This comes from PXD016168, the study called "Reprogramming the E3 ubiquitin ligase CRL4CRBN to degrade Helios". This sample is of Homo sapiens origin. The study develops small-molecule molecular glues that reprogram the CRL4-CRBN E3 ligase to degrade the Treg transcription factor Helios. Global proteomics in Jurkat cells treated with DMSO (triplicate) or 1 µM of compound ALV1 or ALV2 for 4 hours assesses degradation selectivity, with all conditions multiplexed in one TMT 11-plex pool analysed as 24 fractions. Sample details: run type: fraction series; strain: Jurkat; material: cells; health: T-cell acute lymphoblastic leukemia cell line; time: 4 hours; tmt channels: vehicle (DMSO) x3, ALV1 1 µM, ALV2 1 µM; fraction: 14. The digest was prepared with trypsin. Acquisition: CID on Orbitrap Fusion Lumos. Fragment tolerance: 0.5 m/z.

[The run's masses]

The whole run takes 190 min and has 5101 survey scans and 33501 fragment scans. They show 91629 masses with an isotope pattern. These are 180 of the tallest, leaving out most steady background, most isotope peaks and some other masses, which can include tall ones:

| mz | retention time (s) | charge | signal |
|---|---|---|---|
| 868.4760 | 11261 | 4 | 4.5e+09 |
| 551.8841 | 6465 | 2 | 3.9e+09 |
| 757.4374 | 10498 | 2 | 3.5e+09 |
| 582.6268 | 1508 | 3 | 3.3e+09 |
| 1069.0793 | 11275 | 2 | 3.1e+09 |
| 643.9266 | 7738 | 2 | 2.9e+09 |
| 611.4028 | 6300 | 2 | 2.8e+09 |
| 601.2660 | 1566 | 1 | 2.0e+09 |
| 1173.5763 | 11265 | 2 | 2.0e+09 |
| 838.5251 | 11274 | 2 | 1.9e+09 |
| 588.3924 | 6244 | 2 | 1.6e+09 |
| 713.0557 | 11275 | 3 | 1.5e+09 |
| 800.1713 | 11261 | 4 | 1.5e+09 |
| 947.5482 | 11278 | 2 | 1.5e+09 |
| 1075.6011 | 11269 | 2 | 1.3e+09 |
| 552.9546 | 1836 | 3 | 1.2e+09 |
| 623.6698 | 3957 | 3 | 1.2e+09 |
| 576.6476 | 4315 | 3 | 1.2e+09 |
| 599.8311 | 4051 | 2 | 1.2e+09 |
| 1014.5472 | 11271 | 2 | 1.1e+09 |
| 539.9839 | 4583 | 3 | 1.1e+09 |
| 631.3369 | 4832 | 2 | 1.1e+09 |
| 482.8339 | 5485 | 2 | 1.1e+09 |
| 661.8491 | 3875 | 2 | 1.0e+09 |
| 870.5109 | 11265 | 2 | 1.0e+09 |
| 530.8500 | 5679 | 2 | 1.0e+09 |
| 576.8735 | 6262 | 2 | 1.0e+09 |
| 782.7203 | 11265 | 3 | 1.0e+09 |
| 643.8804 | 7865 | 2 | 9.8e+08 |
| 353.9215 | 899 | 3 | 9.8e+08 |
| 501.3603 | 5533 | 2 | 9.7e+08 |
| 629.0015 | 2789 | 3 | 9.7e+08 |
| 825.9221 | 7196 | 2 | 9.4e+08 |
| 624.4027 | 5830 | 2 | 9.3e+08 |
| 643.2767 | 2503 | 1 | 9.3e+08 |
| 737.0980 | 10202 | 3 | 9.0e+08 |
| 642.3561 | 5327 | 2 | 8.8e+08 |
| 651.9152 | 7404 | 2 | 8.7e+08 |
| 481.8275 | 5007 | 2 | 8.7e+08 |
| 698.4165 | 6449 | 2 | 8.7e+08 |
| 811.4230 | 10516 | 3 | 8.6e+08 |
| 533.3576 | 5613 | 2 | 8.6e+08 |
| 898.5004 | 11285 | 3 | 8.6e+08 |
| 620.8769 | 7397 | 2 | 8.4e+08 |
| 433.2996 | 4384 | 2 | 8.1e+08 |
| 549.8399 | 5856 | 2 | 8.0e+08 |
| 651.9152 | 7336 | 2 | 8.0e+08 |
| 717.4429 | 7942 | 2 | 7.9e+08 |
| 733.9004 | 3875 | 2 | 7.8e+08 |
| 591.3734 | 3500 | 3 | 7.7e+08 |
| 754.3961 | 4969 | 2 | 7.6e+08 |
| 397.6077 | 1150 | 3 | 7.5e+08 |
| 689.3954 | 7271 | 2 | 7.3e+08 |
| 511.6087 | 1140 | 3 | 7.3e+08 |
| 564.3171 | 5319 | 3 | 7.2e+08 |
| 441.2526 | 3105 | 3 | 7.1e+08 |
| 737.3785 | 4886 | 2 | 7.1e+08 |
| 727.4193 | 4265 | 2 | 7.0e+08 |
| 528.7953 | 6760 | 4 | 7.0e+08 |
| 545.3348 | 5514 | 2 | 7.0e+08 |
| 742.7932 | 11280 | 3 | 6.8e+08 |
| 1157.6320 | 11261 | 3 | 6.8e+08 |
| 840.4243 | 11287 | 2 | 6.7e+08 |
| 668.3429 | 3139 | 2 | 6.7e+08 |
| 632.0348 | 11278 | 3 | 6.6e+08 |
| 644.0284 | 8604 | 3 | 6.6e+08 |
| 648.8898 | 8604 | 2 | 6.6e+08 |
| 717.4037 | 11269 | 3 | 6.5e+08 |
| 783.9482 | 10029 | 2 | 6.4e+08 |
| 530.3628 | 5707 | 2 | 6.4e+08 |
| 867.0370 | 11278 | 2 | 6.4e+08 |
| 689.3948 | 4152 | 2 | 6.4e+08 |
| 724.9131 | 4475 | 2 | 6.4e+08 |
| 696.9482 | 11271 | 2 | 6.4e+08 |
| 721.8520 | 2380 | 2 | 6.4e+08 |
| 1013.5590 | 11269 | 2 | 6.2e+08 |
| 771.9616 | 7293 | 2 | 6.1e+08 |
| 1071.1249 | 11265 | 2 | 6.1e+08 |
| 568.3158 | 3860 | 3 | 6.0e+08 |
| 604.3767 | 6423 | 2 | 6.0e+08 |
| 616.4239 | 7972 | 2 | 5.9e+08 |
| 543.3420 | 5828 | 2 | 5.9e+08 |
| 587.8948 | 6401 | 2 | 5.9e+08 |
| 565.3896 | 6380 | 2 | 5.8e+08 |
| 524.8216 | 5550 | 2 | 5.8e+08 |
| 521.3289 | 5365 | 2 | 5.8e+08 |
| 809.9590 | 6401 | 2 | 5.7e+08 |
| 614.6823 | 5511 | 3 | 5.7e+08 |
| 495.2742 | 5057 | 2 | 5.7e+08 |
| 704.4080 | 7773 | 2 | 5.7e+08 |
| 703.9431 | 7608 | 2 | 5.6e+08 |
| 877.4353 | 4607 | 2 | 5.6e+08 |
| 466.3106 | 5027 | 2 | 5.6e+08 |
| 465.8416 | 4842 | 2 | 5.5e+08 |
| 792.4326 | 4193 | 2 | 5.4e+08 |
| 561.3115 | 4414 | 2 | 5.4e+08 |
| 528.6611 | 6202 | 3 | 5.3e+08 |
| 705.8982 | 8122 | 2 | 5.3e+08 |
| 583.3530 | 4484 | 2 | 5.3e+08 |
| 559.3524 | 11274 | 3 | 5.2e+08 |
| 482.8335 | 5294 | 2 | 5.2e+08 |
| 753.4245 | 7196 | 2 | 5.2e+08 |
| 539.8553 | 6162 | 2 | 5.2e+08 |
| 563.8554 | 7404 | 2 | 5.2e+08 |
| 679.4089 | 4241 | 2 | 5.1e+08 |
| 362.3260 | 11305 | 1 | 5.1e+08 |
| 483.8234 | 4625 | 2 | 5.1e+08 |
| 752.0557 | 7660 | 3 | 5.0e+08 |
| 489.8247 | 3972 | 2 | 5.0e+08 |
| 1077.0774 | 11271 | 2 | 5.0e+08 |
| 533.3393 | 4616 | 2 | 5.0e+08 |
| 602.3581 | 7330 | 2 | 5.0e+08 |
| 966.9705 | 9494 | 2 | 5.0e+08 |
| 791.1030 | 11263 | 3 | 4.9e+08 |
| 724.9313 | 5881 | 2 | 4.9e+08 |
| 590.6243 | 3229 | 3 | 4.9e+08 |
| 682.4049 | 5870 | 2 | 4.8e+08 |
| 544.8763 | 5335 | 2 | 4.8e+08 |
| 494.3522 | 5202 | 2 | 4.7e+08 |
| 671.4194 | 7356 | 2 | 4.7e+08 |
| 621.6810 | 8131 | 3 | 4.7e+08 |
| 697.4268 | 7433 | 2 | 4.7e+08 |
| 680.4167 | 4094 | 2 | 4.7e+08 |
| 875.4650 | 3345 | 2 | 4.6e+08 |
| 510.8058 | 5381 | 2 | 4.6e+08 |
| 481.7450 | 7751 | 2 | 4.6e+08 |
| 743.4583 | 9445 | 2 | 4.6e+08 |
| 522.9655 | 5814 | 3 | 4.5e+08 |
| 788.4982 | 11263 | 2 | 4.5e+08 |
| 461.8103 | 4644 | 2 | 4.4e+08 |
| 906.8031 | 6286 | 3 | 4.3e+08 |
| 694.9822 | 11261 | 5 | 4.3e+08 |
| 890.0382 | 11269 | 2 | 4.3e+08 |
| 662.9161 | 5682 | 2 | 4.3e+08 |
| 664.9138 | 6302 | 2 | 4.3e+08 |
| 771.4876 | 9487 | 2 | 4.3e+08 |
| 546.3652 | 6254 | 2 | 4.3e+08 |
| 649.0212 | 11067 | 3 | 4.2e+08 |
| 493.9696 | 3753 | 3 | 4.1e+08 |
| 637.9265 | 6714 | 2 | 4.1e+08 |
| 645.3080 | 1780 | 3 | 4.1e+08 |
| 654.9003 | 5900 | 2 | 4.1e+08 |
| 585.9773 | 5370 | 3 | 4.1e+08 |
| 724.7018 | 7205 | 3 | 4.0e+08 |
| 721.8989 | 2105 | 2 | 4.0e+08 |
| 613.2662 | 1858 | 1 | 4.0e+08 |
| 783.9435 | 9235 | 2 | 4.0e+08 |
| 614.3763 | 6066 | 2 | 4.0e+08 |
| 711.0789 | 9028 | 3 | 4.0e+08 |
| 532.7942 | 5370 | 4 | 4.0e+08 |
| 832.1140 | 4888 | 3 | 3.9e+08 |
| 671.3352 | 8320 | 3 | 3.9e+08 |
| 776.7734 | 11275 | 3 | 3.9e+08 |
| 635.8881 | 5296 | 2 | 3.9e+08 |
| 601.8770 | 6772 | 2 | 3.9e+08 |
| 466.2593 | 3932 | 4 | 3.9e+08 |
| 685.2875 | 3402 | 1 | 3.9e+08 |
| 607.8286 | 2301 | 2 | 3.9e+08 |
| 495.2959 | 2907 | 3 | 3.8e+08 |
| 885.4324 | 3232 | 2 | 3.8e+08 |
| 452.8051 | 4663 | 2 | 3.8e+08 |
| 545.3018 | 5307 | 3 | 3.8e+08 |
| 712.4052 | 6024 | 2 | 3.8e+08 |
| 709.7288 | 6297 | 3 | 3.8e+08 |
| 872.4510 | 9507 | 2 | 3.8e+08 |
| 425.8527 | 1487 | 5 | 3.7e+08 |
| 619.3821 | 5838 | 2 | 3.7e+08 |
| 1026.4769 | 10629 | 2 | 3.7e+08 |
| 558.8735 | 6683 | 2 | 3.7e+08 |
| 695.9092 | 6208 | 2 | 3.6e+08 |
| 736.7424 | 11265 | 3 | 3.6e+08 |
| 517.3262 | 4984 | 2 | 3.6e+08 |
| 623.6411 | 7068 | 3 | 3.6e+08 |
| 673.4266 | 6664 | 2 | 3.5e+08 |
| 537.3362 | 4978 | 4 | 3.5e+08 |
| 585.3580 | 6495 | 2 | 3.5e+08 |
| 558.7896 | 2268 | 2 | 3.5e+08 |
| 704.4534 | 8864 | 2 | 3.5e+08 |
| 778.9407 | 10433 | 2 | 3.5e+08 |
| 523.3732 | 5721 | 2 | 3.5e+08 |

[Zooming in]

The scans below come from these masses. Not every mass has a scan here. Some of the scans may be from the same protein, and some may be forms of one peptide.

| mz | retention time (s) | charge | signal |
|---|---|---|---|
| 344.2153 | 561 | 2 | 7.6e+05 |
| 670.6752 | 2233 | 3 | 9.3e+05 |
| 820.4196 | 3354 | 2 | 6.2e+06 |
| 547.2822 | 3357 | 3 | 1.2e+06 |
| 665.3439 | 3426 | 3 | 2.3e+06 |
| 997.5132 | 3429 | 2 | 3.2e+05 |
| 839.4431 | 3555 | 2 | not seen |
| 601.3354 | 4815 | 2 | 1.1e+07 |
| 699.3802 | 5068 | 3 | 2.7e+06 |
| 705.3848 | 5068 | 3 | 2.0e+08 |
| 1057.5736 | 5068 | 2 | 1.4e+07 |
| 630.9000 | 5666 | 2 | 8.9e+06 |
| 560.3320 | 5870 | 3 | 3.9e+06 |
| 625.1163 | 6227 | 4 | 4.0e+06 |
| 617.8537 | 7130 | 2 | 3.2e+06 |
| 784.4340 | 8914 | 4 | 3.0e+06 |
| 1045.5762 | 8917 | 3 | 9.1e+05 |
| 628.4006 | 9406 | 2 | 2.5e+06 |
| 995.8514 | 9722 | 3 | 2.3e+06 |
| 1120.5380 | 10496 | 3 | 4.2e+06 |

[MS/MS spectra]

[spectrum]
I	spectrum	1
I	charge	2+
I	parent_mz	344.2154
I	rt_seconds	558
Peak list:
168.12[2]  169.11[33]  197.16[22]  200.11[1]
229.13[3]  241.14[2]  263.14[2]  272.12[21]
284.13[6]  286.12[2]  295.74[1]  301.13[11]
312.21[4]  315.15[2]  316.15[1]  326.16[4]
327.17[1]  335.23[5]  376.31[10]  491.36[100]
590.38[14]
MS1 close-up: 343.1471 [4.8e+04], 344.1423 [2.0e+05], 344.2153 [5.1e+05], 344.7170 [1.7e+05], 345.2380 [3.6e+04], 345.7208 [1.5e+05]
Annotation: nothing assigned
Peptide: none found

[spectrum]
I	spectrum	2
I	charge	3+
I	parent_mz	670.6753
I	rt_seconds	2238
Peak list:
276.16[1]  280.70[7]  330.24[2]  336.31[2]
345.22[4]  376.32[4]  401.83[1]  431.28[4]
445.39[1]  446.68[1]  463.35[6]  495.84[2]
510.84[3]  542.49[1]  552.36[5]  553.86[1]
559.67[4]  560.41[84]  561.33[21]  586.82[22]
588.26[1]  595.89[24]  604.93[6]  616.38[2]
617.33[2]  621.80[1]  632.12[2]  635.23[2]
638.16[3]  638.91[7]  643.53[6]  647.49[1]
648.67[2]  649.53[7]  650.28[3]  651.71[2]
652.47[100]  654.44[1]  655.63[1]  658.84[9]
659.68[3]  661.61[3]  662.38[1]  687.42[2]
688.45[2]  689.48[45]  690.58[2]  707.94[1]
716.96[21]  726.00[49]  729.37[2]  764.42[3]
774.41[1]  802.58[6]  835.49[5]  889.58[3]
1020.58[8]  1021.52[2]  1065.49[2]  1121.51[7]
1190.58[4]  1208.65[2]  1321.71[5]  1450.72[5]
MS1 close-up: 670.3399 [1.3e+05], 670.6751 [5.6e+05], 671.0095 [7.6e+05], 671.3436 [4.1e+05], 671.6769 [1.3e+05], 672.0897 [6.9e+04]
Annotation: 376.32 y(1) +K[+229.1629], 463.35 y(2) +S, 560.41 y(3) +P, 280.70 y(3)++, 689.48 y(4) +E, 345.22 y(4)++, 802.58 y(5) +I, 889.58 y(6) +S, 635.23 b(3) +[+229.1629]-M[+15.9949]EE, 764.42 b(4) +E, 835.49 b(5) +A, 1020.58 b(7) +GQ, 510.84 b(7)++, 1121.51 b(8) +T, 1208.65 b(9) +S, 604.93 b(9)++, 1321.71 b(10) +I, 661.61 b(10)++, 1450.72 b(11) +E, 726.00 b(11)++, 552.36 b(8)-H2O++, 1190.58 b(9)-H2O, 595.89 b(9)-H2O++, 652.47 b(10)-H2O++, 716.96 b(11)-H2O++, 690.58 y(4) M+1, 1021.52 b(7) M+1
Peptide: [+229.1629]-M[+15.9949]EEEAGQTSIEPSK[+229.1629] (confident)
Source protein: Protein zer-1 homolog (ZER1, Q7Z7L7)

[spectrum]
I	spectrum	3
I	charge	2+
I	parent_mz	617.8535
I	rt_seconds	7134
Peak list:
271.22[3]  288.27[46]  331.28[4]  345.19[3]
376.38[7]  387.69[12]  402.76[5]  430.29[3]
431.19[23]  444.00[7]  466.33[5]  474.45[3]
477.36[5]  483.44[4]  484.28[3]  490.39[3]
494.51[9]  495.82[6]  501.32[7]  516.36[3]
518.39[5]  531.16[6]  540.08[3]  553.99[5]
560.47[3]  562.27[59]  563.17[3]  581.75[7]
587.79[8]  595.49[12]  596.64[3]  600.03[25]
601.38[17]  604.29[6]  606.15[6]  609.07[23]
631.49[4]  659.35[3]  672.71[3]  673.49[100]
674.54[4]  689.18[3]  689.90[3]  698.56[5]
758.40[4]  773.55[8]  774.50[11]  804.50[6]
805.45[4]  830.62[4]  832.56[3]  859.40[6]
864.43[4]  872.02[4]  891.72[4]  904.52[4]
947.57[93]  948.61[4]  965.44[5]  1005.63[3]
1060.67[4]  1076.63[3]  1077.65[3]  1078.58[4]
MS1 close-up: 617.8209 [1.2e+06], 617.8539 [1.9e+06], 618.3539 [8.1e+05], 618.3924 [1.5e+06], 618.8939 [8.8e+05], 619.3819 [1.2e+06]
Annotation: 288.27 y(2) +IR, 490.39 y(4) +SD, 430.29 b(2) +[+229.1629]-IS, 832.56 b(6), 947.57 b(7) +D, 1060.67 b(8) +I, 271.22 y(2)-NH3, 609.07 parent-H2O++, 948.61 b(7) M+1
Peptide: [+229.1629]-ISPFASDIR (probable)
Source protein: Protein RD3 (RD3, Q7Z3Z2)

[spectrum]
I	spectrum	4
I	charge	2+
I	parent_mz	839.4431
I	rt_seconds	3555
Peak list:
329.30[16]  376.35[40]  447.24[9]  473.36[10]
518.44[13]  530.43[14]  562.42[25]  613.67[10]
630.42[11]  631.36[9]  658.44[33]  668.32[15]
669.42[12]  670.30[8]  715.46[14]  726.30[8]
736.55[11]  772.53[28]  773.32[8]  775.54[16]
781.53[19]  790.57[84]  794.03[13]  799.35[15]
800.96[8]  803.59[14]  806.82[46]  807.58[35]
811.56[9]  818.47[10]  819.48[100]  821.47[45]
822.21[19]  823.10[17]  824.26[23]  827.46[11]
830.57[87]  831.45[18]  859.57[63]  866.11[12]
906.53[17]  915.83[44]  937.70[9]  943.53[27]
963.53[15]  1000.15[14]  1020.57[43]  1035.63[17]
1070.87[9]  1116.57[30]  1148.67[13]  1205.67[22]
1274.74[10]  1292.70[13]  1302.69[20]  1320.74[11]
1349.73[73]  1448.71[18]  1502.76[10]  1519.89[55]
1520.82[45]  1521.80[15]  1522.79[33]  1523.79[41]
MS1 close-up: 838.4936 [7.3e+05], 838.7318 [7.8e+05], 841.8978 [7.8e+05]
Annotation: 376.35 y(1) +K[+229.1629], 562.42 y(2) +W, 819.48 y(4) +PC[+57.0215], 906.53 y(5) +S, 963.53 y(6) +G, 1020.57 y(7) +G, 1148.67 y(8) +Q, 1205.67 y(9) +G, 1292.70 y(10) +S, 1349.73 y(11) +G, 329.30 b(1) +[+229.1629]-V, 473.36 b(3) +GS, 530.43 b(4) +G, 658.44 b(5) +Q, 715.46 b(6) +G, 772.53 b(7) +G, 859.57 b(8) +S, 1116.57 b(10) +PC[+57.0215], 1302.69 b(11) +W, 630.42 a(5), 830.57 parent-H2O++
Peptide: [+229.1629]-VGSGQGGSPC[+57.0215]WK[+229.1629] (confident)
Source protein: Histone-lysine N-methyltransferase 2B (KMT2B, Q9UMN6)

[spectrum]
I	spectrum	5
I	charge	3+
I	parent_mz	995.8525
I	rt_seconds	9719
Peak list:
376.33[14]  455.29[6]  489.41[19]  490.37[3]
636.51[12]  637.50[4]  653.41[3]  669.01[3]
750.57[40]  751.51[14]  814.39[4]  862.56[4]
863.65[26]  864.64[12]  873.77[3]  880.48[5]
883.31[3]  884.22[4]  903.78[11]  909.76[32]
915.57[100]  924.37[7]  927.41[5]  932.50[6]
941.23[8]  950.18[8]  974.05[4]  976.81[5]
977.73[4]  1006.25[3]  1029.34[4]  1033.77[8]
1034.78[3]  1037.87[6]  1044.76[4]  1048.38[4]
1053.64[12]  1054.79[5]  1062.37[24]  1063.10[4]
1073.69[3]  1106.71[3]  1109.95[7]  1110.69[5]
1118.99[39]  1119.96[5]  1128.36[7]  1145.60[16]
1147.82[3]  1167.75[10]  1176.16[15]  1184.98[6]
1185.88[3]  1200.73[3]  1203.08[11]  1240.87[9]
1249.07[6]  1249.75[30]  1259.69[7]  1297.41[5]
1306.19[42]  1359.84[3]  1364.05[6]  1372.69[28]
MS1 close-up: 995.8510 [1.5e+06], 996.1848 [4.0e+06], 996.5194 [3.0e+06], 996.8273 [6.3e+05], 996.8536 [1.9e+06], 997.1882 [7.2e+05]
Annotation: 376.33 y(1) +K[+229.1629], 489.41 y(2) +I, 636.51 y(3) +F, 750.57 y(4) +N, 863.65 y(5) +I, 976.81 y(6) +L, 1033.77 y(7) +G, 1147.82 y(8) +N, 873.77 y(14)++, 1037.87 y(17)++ +QVT, 1145.60 y(20)++ +GSA, 1203.08 y(21)++ +D, 1372.69 y(24)++ +PEL, 1062.37 b(21)++, 1118.99 b(22)++ +I, 1240.87 b(24)-NH3++ or b(12), 490.37 y(2) M+1, 637.50 y(3) M+1, 751.51 y(4) M+1, 864.64 y(5) M+1, 977.73 y(6) M+1, 1034.78 y(7) M+1
Peptide: IEPELDGSAQVTSHDASTNGLINFIK[+229.1629] (confident)
Source protein: Glucose-6-phosphate isomerase (GPI, P06744)

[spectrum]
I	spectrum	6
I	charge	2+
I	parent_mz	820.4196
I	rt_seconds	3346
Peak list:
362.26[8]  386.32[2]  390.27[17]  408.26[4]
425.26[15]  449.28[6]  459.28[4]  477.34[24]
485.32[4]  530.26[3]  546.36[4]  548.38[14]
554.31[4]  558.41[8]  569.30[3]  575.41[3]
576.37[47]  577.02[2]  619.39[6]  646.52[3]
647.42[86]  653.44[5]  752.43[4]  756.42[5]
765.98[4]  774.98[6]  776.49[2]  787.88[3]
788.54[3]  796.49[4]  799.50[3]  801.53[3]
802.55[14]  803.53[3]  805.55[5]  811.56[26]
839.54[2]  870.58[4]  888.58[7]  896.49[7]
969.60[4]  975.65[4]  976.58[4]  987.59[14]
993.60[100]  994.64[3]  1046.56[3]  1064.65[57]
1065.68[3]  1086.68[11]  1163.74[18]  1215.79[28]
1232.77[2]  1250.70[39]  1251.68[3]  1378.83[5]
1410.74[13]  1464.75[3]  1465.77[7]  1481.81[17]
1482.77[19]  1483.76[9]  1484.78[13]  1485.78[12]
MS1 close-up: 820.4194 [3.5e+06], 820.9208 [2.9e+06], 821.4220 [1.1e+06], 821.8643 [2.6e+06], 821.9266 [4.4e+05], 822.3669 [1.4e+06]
Annotation: 425.26 y(3) +YSR, 554.31 y(4) +E, 653.44 y(5) +V, 752.43 y(6) +V, 839.54 y(7) +S, 896.49 y(8) +G, 993.60 y(9) +P, 1064.65 y(10) +A, 1163.74 y(11) +V, 1250.70 y(12) +S, 390.27 b(1) +[+229.1629]-C[+57.0215], 477.34 b(2) +S, 576.37 b(3) +V, 647.42 b(4) +A, 801.53 b(6) +PG, 888.58 b(7) +S, 987.59 b(8) +V, 1086.68 b(9) +V, 1215.79 b(10) +E, 1378.83 b(11) +Y, 1465.77 b(12) +S, 408.26 y(3)-NH3, 975.65 y(9)-H2O, 976.58 y(9)-NH3, 1046.56 y(10)-H2O, 1232.77 y(12)-H2O, 459.28 b(2)-H2O, 558.41 b(3)-H2O, 870.58 b(7)-H2O, 969.60 b(8)-H2O, 362.26 a(1), 449.28 a(2), 548.38 a(3), 619.39 a(4), 811.56 parent-H2O++, 994.64 y(9) M+1, 1065.68 y(10) M+1, 1251.68 y(12) M+1
Peptide: [+229.1629]-C[+57.0215]SVAPGSVVEYSR (confident)
Source protein: Fucose-1-phosphate guanylyltransferase (FPGT, O14772)

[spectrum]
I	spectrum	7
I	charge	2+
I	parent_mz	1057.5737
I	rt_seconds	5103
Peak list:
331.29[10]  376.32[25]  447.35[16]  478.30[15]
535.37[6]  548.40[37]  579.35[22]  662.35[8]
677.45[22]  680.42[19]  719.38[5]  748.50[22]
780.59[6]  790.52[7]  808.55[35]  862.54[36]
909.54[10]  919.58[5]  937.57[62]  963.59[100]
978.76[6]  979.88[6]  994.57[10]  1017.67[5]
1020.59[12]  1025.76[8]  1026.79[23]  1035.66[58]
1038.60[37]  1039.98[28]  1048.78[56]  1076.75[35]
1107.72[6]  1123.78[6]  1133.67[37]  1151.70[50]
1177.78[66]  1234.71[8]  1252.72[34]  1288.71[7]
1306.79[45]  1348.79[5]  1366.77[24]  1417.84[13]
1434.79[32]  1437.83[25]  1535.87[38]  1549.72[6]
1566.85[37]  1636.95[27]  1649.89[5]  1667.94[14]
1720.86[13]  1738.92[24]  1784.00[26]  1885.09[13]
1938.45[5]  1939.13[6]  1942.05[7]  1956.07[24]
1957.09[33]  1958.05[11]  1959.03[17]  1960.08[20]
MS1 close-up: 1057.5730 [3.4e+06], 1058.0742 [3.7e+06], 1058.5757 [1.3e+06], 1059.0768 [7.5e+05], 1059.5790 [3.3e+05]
Annotation: 376.32 y(1) +K[+229.1629], 447.35 y(2) +A, 548.40 y(3) +T, 677.45 y(4) +E, 748.50 y(5) +A, 862.54 y(6) +N, 963.59 y(7) +T, 1076.75 y(8) +I, 1177.78 y(9) +T, 1306.79 y(10) +E, 1434.79 y(11) +Q, 1535.87 y(12) +T, 1636.95 y(13) +T, 1784.00 y(14) +F, 331.29 b(1) +[+229.1629]-T, 478.30 b(2) +F, 579.35 b(3) +T, 680.42 b(4) +T, 808.55 b(5) +Q, 937.57 b(6) +E, 1038.60 b(7) +T, 1151.70 b(8) +I, 1252.72 b(9) +T, 1366.77 b(10) +N, 1437.83 b(11) +A, 1566.85 b(12) +E, 1667.94 b(13) +T, 1738.92 b(14) +A, 1288.71 y(10)-H2O, 1417.84 y(11)-NH3, 662.35 b(4)-H2O, 790.52 b(5)-H2O, 919.58 b(6)-H2O, 1020.59 b(7)-H2O, 1133.67 b(8)-H2O, 1234.71 b(9)-H2O, 1348.79 b(10)-H2O, 1549.72 b(12)-NH3, 1649.89 b(13)-H2O, 1720.86 b(14)-H2O, 780.59 a(5), 909.54 a(6), 1123.78 a(8), 1048.78 parent-H2O++
Peptide: [+229.1629]-TFTTQETITNAETAK[+229.1629] (confident)
Source protein: Glucose-6-phosphate isomerase (GPI, P06744)

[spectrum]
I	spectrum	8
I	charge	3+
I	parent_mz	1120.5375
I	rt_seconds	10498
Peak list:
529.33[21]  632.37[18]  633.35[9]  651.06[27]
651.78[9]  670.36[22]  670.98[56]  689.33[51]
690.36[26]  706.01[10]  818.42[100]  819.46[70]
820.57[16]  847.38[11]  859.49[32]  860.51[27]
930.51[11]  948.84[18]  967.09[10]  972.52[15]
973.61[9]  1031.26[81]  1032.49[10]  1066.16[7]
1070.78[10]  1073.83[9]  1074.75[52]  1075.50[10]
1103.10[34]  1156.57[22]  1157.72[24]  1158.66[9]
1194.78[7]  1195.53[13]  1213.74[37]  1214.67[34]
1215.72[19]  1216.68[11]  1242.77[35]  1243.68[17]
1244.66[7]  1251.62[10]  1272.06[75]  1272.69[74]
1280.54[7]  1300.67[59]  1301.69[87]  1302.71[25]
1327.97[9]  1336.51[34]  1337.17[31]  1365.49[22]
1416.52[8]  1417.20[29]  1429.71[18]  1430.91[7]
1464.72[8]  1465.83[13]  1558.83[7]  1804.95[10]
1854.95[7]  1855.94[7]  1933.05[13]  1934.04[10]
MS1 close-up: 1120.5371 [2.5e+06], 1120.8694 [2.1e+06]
Annotation: 529.33 y(5), 689.33 y(6) +C[+57.0215], 859.49 y(8) +GL, 930.51 y(9) +A, 1300.67 y(13), 651.06 y(13)++, 948.84 y(18)++, 1194.78 y(24)++, 1272.06 y(26)++ +PG, 632.37 b(3) +[+229.1629]-WSE, 818.42 b(4) +W, 972.52 b(6) +PG, 1156.57 b(8) +PS, 1213.74 b(9) +G, 1336.51 b(24)++, 1416.52 b(25)++ +C[+57.0215], 1195.53 b(9)-H2O, 1464.72 b(12) or b(26)++, 633.35 b(3) M+1, 690.36 y(6) M+1, 973.61 b(6) M+1, 1214.67 b(9) M+1
Peptide: [+229.1629]-WSEWPGPSGPPGPELQQPGDTAGLC[+57.0215]PADAR (probable)
Source protein: PIDD1 alternative open reading frame protein (PIDD1, C0HMD6)

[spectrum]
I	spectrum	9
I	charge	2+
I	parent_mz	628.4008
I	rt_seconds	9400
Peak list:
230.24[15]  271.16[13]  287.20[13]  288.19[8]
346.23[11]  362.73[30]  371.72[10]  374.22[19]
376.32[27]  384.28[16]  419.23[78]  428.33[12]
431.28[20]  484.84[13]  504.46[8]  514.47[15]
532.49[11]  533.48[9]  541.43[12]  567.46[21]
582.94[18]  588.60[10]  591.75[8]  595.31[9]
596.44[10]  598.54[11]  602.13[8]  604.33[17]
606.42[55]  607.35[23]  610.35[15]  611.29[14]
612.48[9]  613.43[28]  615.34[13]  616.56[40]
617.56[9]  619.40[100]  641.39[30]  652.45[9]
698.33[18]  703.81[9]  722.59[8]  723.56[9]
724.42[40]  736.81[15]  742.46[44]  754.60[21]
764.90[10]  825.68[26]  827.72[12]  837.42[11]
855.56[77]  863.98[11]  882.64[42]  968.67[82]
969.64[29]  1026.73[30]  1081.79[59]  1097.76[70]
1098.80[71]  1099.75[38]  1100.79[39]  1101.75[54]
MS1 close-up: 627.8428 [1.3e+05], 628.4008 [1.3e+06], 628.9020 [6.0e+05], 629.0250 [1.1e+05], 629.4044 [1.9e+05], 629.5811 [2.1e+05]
Annotation: 514.47 y(4), 615.34 y(5) +T, 825.68 y(7) +PI, 882.64 y(8) +G, 969.64 y(9) +S, 287.20 b(1) +[+229.1629]-G, 374.22 b(2) +S, 431.28 b(3) +G, 641.39 b(5) +PI, 742.46 b(6) +T, 855.56 b(7) +L, 968.67 b(8) +L, 1081.79 b(9) +L, 384.28 y(3)-NH3, 724.42 b(6)-H2O, 346.23 a(2), 613.43 a(5), 619.40 parent-H2O++
Peptide: [+229.1629]-GSGPITLLLR (confident)
Source protein: Protein-glucosylgalactosylhydroxylysine glucosidase (PGGHG, Q32M88)

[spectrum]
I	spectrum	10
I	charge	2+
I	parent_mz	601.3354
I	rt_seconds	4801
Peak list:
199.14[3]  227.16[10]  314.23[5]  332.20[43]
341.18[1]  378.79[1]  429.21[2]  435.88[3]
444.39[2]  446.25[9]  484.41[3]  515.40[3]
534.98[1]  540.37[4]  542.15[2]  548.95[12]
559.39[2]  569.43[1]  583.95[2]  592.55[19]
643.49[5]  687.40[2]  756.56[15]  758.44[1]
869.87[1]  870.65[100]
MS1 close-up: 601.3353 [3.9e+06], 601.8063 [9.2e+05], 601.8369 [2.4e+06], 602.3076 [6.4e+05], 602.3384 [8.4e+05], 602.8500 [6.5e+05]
Annotation: 332.20 y(3) +PES, 446.25 y(4) +N, 444.39 b(2) +[+229.1629]-TL, 515.40 b(3) +A, 643.49 b(4) +Q, 756.56 b(5) +L, 870.65 b(6) +N, 314.23 y(3)-H2O, 592.55 parent-H2O++
Peptide: [+229.1629]-TLAQLNPES (confident)
Source protein: Glucose-6-phosphate isomerase (GPI, P06744)

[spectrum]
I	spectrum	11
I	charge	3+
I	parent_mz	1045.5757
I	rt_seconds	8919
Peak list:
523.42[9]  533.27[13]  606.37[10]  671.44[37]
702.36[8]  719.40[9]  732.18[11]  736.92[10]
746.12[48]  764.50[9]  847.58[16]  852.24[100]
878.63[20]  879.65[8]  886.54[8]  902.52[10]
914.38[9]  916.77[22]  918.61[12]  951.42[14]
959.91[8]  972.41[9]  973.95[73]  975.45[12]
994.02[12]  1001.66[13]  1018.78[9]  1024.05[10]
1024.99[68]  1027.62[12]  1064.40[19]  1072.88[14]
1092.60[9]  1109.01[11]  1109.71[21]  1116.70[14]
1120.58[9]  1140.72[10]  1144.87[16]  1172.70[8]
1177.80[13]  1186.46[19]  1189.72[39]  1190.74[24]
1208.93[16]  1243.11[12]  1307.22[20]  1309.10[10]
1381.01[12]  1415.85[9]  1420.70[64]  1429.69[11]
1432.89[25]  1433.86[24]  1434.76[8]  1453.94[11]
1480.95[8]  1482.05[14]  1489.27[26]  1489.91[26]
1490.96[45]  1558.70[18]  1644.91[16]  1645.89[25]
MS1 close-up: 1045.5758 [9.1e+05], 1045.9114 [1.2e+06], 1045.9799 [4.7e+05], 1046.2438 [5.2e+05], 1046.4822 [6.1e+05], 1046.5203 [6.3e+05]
Annotation: 523.42 y(2) +FK[+229.1629], 764.50 y(4) +LQ, 878.63 y(5) +N, 1092.60 y(7) +TI, 1189.72 y(8) +P, 1432.89 y(10) +EN, 1644.91 y(12) +PD, 1001.66 y(13)++ +K[+229.1629], 1144.87 y(17)++, 1208.93 y(18)++ +Q, 1309.10 y(20)++ +SL, 606.37 b(4), 719.40 b(5) +L, 847.58 b(6) +Q, 918.61 b(7) +A, 975.45 b(8) +G, 1490.96 b(11) +ASK[+229.1629], 746.12 b(11)++, 852.24 b(13)++ +PD, 973.95 b(15)++ +EN, 1072.88 b(17)++ +PT, 1186.46 b(19)++ +IN, 1172.70 y(8)-NH3, 916.77 b(14)++ or y(21)+++, 1415.85 y(10)-NH3 or y(22)-H2O++, 879.65 y(5) M+1, 1190.74 y(8) M+1, 1433.86 y(10) M+1
Peptide: [+229.1629]-GTMSLQAGASK[+229.1629]PDENPTINLQFK[+229.1629] (confident)
Source protein: AP-3 complex subunit mu-2 (AP3M2, P53677)

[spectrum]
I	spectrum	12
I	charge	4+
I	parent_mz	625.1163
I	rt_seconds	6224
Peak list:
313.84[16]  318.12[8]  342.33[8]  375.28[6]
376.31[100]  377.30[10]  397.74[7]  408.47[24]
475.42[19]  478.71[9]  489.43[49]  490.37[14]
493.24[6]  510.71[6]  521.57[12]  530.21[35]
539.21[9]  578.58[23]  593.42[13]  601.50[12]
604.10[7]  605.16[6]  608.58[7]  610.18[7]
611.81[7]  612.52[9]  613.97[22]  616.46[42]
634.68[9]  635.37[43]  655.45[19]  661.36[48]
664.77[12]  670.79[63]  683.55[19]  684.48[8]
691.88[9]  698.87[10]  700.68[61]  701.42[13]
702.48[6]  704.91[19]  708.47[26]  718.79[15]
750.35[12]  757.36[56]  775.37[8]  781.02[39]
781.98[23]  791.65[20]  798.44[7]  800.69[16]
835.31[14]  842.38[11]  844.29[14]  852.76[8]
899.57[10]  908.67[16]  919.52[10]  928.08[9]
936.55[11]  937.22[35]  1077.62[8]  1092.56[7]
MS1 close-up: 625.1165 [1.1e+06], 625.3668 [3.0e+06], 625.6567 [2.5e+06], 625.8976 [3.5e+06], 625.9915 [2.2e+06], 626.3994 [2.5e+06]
Annotation: 376.31 y(1) +K[+229.1629], 489.43 y(2) +I, 313.84 y(3)++ +H, 683.55 y(4) +G, 342.33 y(4)++, 493.24 y(7)++ +SSQ, 842.38 y(13)++, 1077.62 y(15)++ +LK[+229.1629], 718.79 y(15)+++, 408.47 b(3)++ +[+229.1629]-DLK[+229.1629], 521.57 b(5)++ +PE, 578.58 b(6)++ +N, 635.37 b(7)++ +I, 700.68 b(8)++ +M, 757.36 b(9)++ +L, 800.69 b(10)++ +S, 844.29 b(11)++ +S, 936.55 b(13)++ +QG, 670.79 b(14)+++ +H, 608.58 y(3)-H2O, 798.44 b(3)-NH3, 791.65 b(10)-H2O++, 377.30 y(1) M+1, 490.37 y(2) M+1, 684.48 y(4) M+1
Peptide: [+229.1629]-DLK[+229.1629]PENIMLSSQGHIK[+229.1629] (confident)
Source protein: Ribosomal protein S6 kinase beta-2 (RPS6KB2, Q9UBS0)

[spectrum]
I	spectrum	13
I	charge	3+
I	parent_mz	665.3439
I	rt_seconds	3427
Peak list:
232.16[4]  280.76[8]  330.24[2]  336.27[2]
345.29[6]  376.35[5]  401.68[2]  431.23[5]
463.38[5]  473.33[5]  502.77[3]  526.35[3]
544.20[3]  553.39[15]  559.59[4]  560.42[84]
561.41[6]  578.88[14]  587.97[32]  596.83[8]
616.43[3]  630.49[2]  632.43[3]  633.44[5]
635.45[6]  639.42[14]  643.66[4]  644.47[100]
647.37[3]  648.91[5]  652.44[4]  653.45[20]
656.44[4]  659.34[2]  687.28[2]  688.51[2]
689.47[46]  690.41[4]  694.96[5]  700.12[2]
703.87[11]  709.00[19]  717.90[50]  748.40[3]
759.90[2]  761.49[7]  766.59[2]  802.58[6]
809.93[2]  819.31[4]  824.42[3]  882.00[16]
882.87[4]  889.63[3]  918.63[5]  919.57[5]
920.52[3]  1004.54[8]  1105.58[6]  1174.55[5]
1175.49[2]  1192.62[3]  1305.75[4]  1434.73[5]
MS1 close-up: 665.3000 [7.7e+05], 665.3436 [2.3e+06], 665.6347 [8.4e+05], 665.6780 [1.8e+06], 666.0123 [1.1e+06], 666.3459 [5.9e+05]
Against scan 2, the neutral mass is about 15.99 Da lighter. Shared peaks include scan 2's y(1), y(2), y(3), y(3)++, y(4), y(4)++, y(5) and y(6). Shifted by that mass, divided by the ion's charge: scan 2's b(4) to 748.40, b(5) to 819.31, b(7) to 1004.54, b(7)++ to 502.77, b(8) to 1105.58.
Annotation: 376.35 y(1) +K[+229.1629], 463.38 y(2) +S, 560.42 y(3) +P, 280.76 y(3)++, 689.47 y(4) +E, 345.29 y(4)++, 802.58 y(5) +I, 889.63 y(6) +S, 748.40 b(4), 819.31 b(5) +A, 1004.54 b(7) +GQ, 502.77 b(7)++, 1105.58 b(8) +T, 553.39 b(8)++, 1192.62 b(9) +S, 596.83 b(9)++, 1305.75 b(10) +I, 653.45 b(10)++, 1434.73 b(11) +E, 717.90 b(11)++, 1174.55 b(9)-H2O, 587.97 b(9)-H2O++, 644.47 b(10)-H2O++, 709.00 b(11)-H2O++, 561.41 y(3) M+1, 690.41 y(4) M+1, 1175.49 b(9)-H2O M+1
Peptide: [+229.1629]-MEEEAGQTSIEPSK[+229.1629] (confident)
Source protein: Protein zer-1 homolog (ZER1, Q7Z7L7)

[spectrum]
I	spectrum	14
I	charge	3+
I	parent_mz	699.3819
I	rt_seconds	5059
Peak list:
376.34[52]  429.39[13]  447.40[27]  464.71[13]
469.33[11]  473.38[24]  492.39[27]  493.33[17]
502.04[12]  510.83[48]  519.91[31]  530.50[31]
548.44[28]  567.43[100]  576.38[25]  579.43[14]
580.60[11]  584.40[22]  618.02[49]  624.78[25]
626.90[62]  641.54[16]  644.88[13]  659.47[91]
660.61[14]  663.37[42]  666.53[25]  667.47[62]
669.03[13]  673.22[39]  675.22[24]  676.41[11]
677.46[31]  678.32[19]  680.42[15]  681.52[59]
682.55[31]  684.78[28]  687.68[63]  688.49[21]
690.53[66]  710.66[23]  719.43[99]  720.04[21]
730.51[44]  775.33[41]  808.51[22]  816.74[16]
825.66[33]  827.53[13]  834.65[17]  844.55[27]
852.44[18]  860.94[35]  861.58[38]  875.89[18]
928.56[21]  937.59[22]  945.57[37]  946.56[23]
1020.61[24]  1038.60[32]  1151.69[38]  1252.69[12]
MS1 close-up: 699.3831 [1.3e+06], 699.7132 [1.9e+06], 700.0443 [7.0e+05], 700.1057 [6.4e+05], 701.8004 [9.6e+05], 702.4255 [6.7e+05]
Relative to scan 7, the neutral mass is about 18.01 Da lighter. Recurring here: scan 7's b(5), b(6), b(7), b(8), b(9), y(1), y(2) and y(3). Moved by the same mass: that scan's y(4) to 659.47, y(5) to 730.51, y(6) to 844.55, y(7) to 945.57.
Annotation: 376.34 y(1) +K[+229.1629], 447.40 y(2) +A, 548.44 y(3) +T, 659.47 y(4) +E[-18.0106], 730.51 y(5) +A, 844.55 y(6) +N, 945.57 y(7) +T, 473.38 y(7)++, 644.88 y(10)++ +ETI, 579.43 b(3) +[+229.1629]-TFT, 680.42 b(4) +T, 808.51 b(5) +Q, 937.59 b(6) +E, 1038.60 b(7) +T, 519.91 b(7)++, 1151.69 b(8) +I, 576.38 b(8)++, 1252.69 b(9) +T, 626.90 b(9)++, 719.43 b(11)++ +NA, 775.33 b(12)++ +E[-18.0106], 825.66 b(13)++ +T, 860.94 b(14)++ +A, 429.39 y(2)-H2O, 827.53 y(6)-NH3, 928.56 y(7)-NH3, 1020.61 b(7)-H2O, 510.83 b(7)-H2O++, 567.43 b(8)-H2O++, 618.02 b(9)-H2O++, 710.66 b(11)-H2O++, 660.61 y(4) M+1, 946.56 y(7) M+1
Peptide: [+229.1629]-TFTTQETITNAE[-18.0106]TAK[+229.1629] (possible); else [+229.1629]-TFTTQETITNAET[-18.0106]AK[+229.1629] (unlikely)
These differ only in where the modification sits.
Source protein: Glucose-6-phosphate isomerase (GPI, P06744)

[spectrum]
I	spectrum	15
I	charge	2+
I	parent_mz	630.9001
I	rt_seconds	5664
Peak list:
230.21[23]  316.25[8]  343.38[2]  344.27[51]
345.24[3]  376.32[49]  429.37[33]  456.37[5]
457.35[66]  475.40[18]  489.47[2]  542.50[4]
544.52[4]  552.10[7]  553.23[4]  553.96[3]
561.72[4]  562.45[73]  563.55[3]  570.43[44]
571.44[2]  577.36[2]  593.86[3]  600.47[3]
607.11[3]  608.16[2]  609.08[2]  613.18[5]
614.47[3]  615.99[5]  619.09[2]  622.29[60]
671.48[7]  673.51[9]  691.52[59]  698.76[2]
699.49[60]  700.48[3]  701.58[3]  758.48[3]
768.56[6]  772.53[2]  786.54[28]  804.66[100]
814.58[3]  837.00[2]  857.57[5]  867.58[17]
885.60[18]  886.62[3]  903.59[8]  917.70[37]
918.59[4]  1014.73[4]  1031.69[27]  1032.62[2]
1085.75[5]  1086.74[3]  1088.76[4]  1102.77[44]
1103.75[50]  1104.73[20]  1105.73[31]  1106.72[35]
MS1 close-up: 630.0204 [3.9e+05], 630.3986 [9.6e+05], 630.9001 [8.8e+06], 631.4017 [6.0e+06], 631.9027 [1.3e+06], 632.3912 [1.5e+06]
Annotation: 376.32 y(1) +K[+229.1629], 475.40 y(2) +V, 562.45 y(3) +S, 691.52 y(4) +E, 804.66 y(5) +L, 917.70 y(6) +I, 344.27 b(1) +[+229.1629]-N, 457.35 b(2) +I, 570.43 b(3) +L, 699.49 b(4) +E, 786.54 b(5) +S, 885.60 b(6) +V, 544.52 y(3)-H2O, 673.51 y(4)-H2O, 768.56 b(5)-H2O, 867.58 b(6)-H2O, 316.25 a(1), 429.37 a(2), 542.50 a(3), 671.48 a(4), 758.48 a(5), 857.57 a(6), 622.29 parent-H2O++, 563.55 y(3) M+1, 571.44 b(3) M+1, 700.48 b(4) M+1, 886.62 b(6) M+1, 918.59 y(6) M+1
Peptide: [+229.1629]-NILESVK[+229.1629] (confident)
Source protein: Ribosomal protein S6 kinase beta-2 (RPS6KB2, Q9UBS0)

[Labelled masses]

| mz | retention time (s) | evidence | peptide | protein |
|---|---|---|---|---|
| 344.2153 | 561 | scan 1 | unlabelled | - |
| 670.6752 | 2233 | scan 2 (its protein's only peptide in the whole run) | [+229.1629]-M[+15.9949]EEEAGQTSIEPSK[+229.1629] | ZER1 (rests on one peptide) |
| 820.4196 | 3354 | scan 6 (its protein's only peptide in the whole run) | [+229.1629]-C[+57.0215]SVAPGSVVEYSR | FPGT (rests on one peptide) |
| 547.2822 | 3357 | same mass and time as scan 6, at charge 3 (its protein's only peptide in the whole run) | [+229.1629]-C[+57.0215]SVAPGSVVEYSR | FPGT (rests on one peptide) |
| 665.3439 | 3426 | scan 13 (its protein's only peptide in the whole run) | [+229.1629]-MEEEAGQTSIEPSK[+229.1629] | ZER1 (rests on one peptide) |
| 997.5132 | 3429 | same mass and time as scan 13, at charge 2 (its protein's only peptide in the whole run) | [+229.1629]-MEEEAGQTSIEPSK[+229.1629] | ZER1 (rests on one peptide) |
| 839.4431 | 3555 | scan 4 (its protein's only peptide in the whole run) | [+229.1629]-VGSGQGGSPC[+57.0215]WK[+229.1629] | KMT2B (rests on one peptide) |
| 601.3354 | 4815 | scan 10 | [+229.1629]-TLAQLNPES | GPI |
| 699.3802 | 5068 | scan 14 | [+229.1629]-TFTTQETITNAE[-18.0106]TAK[+229.1629] (site uncertain) | GPI |
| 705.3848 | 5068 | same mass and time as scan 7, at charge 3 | [+229.1629]-TFTTQETITNAETAK[+229.1629] | GPI |
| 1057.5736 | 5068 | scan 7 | [+229.1629]-TFTTQETITNAETAK[+229.1629] | GPI |
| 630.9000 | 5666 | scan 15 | [+229.1629]-NILESVK[+229.1629] | RPS6KB2 |
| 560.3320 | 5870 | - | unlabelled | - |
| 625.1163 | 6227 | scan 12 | [+229.1629]-DLK[+229.1629]PENIMLSSQGHIK[+229.1629] | RPS6KB2 |
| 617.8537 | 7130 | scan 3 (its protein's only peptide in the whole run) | [+229.1629]-ISPFASDIR | RD3 (rests on one peptide) |
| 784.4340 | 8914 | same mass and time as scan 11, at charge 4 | [+229.1629]-GTMSLQAGASK[+229.1629]PDENPTINLQFK[+229.1629] | AP3M2 |
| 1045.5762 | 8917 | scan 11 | [+229.1629]-GTMSLQAGASK[+229.1629]PDENPTINLQFK[+229.1629] | AP3M2 |
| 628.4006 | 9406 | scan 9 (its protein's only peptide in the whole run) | [+229.1629]-GSGPITLLLR | PGGHG (rests on one peptide) |
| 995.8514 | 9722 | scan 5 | IEPELDGSAQVTSHDASTNGLINFIK[+229.1629] | GPI |
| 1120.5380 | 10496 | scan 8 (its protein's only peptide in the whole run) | [+229.1629]-WSEWPGPSGPPGPELQQPGDTAGLC[+57.0215]PADAR | PIDD1 (rests on one peptide) |

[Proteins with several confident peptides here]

- Scans 5, 7, 10 and 14: 3 peptides of Glucose-6-phosphate isomerase (GPI, P06744). These scans cover residues 195-203, 212-226 and 525-550 of its 558 residues.
- Scans 12 and 15: 2 peptides of Ribosomal protein S6 kinase beta-2 (RPS6KB2, Q9UBS0). These scans cover residues 121-127 and 194-209 of its 482 residues.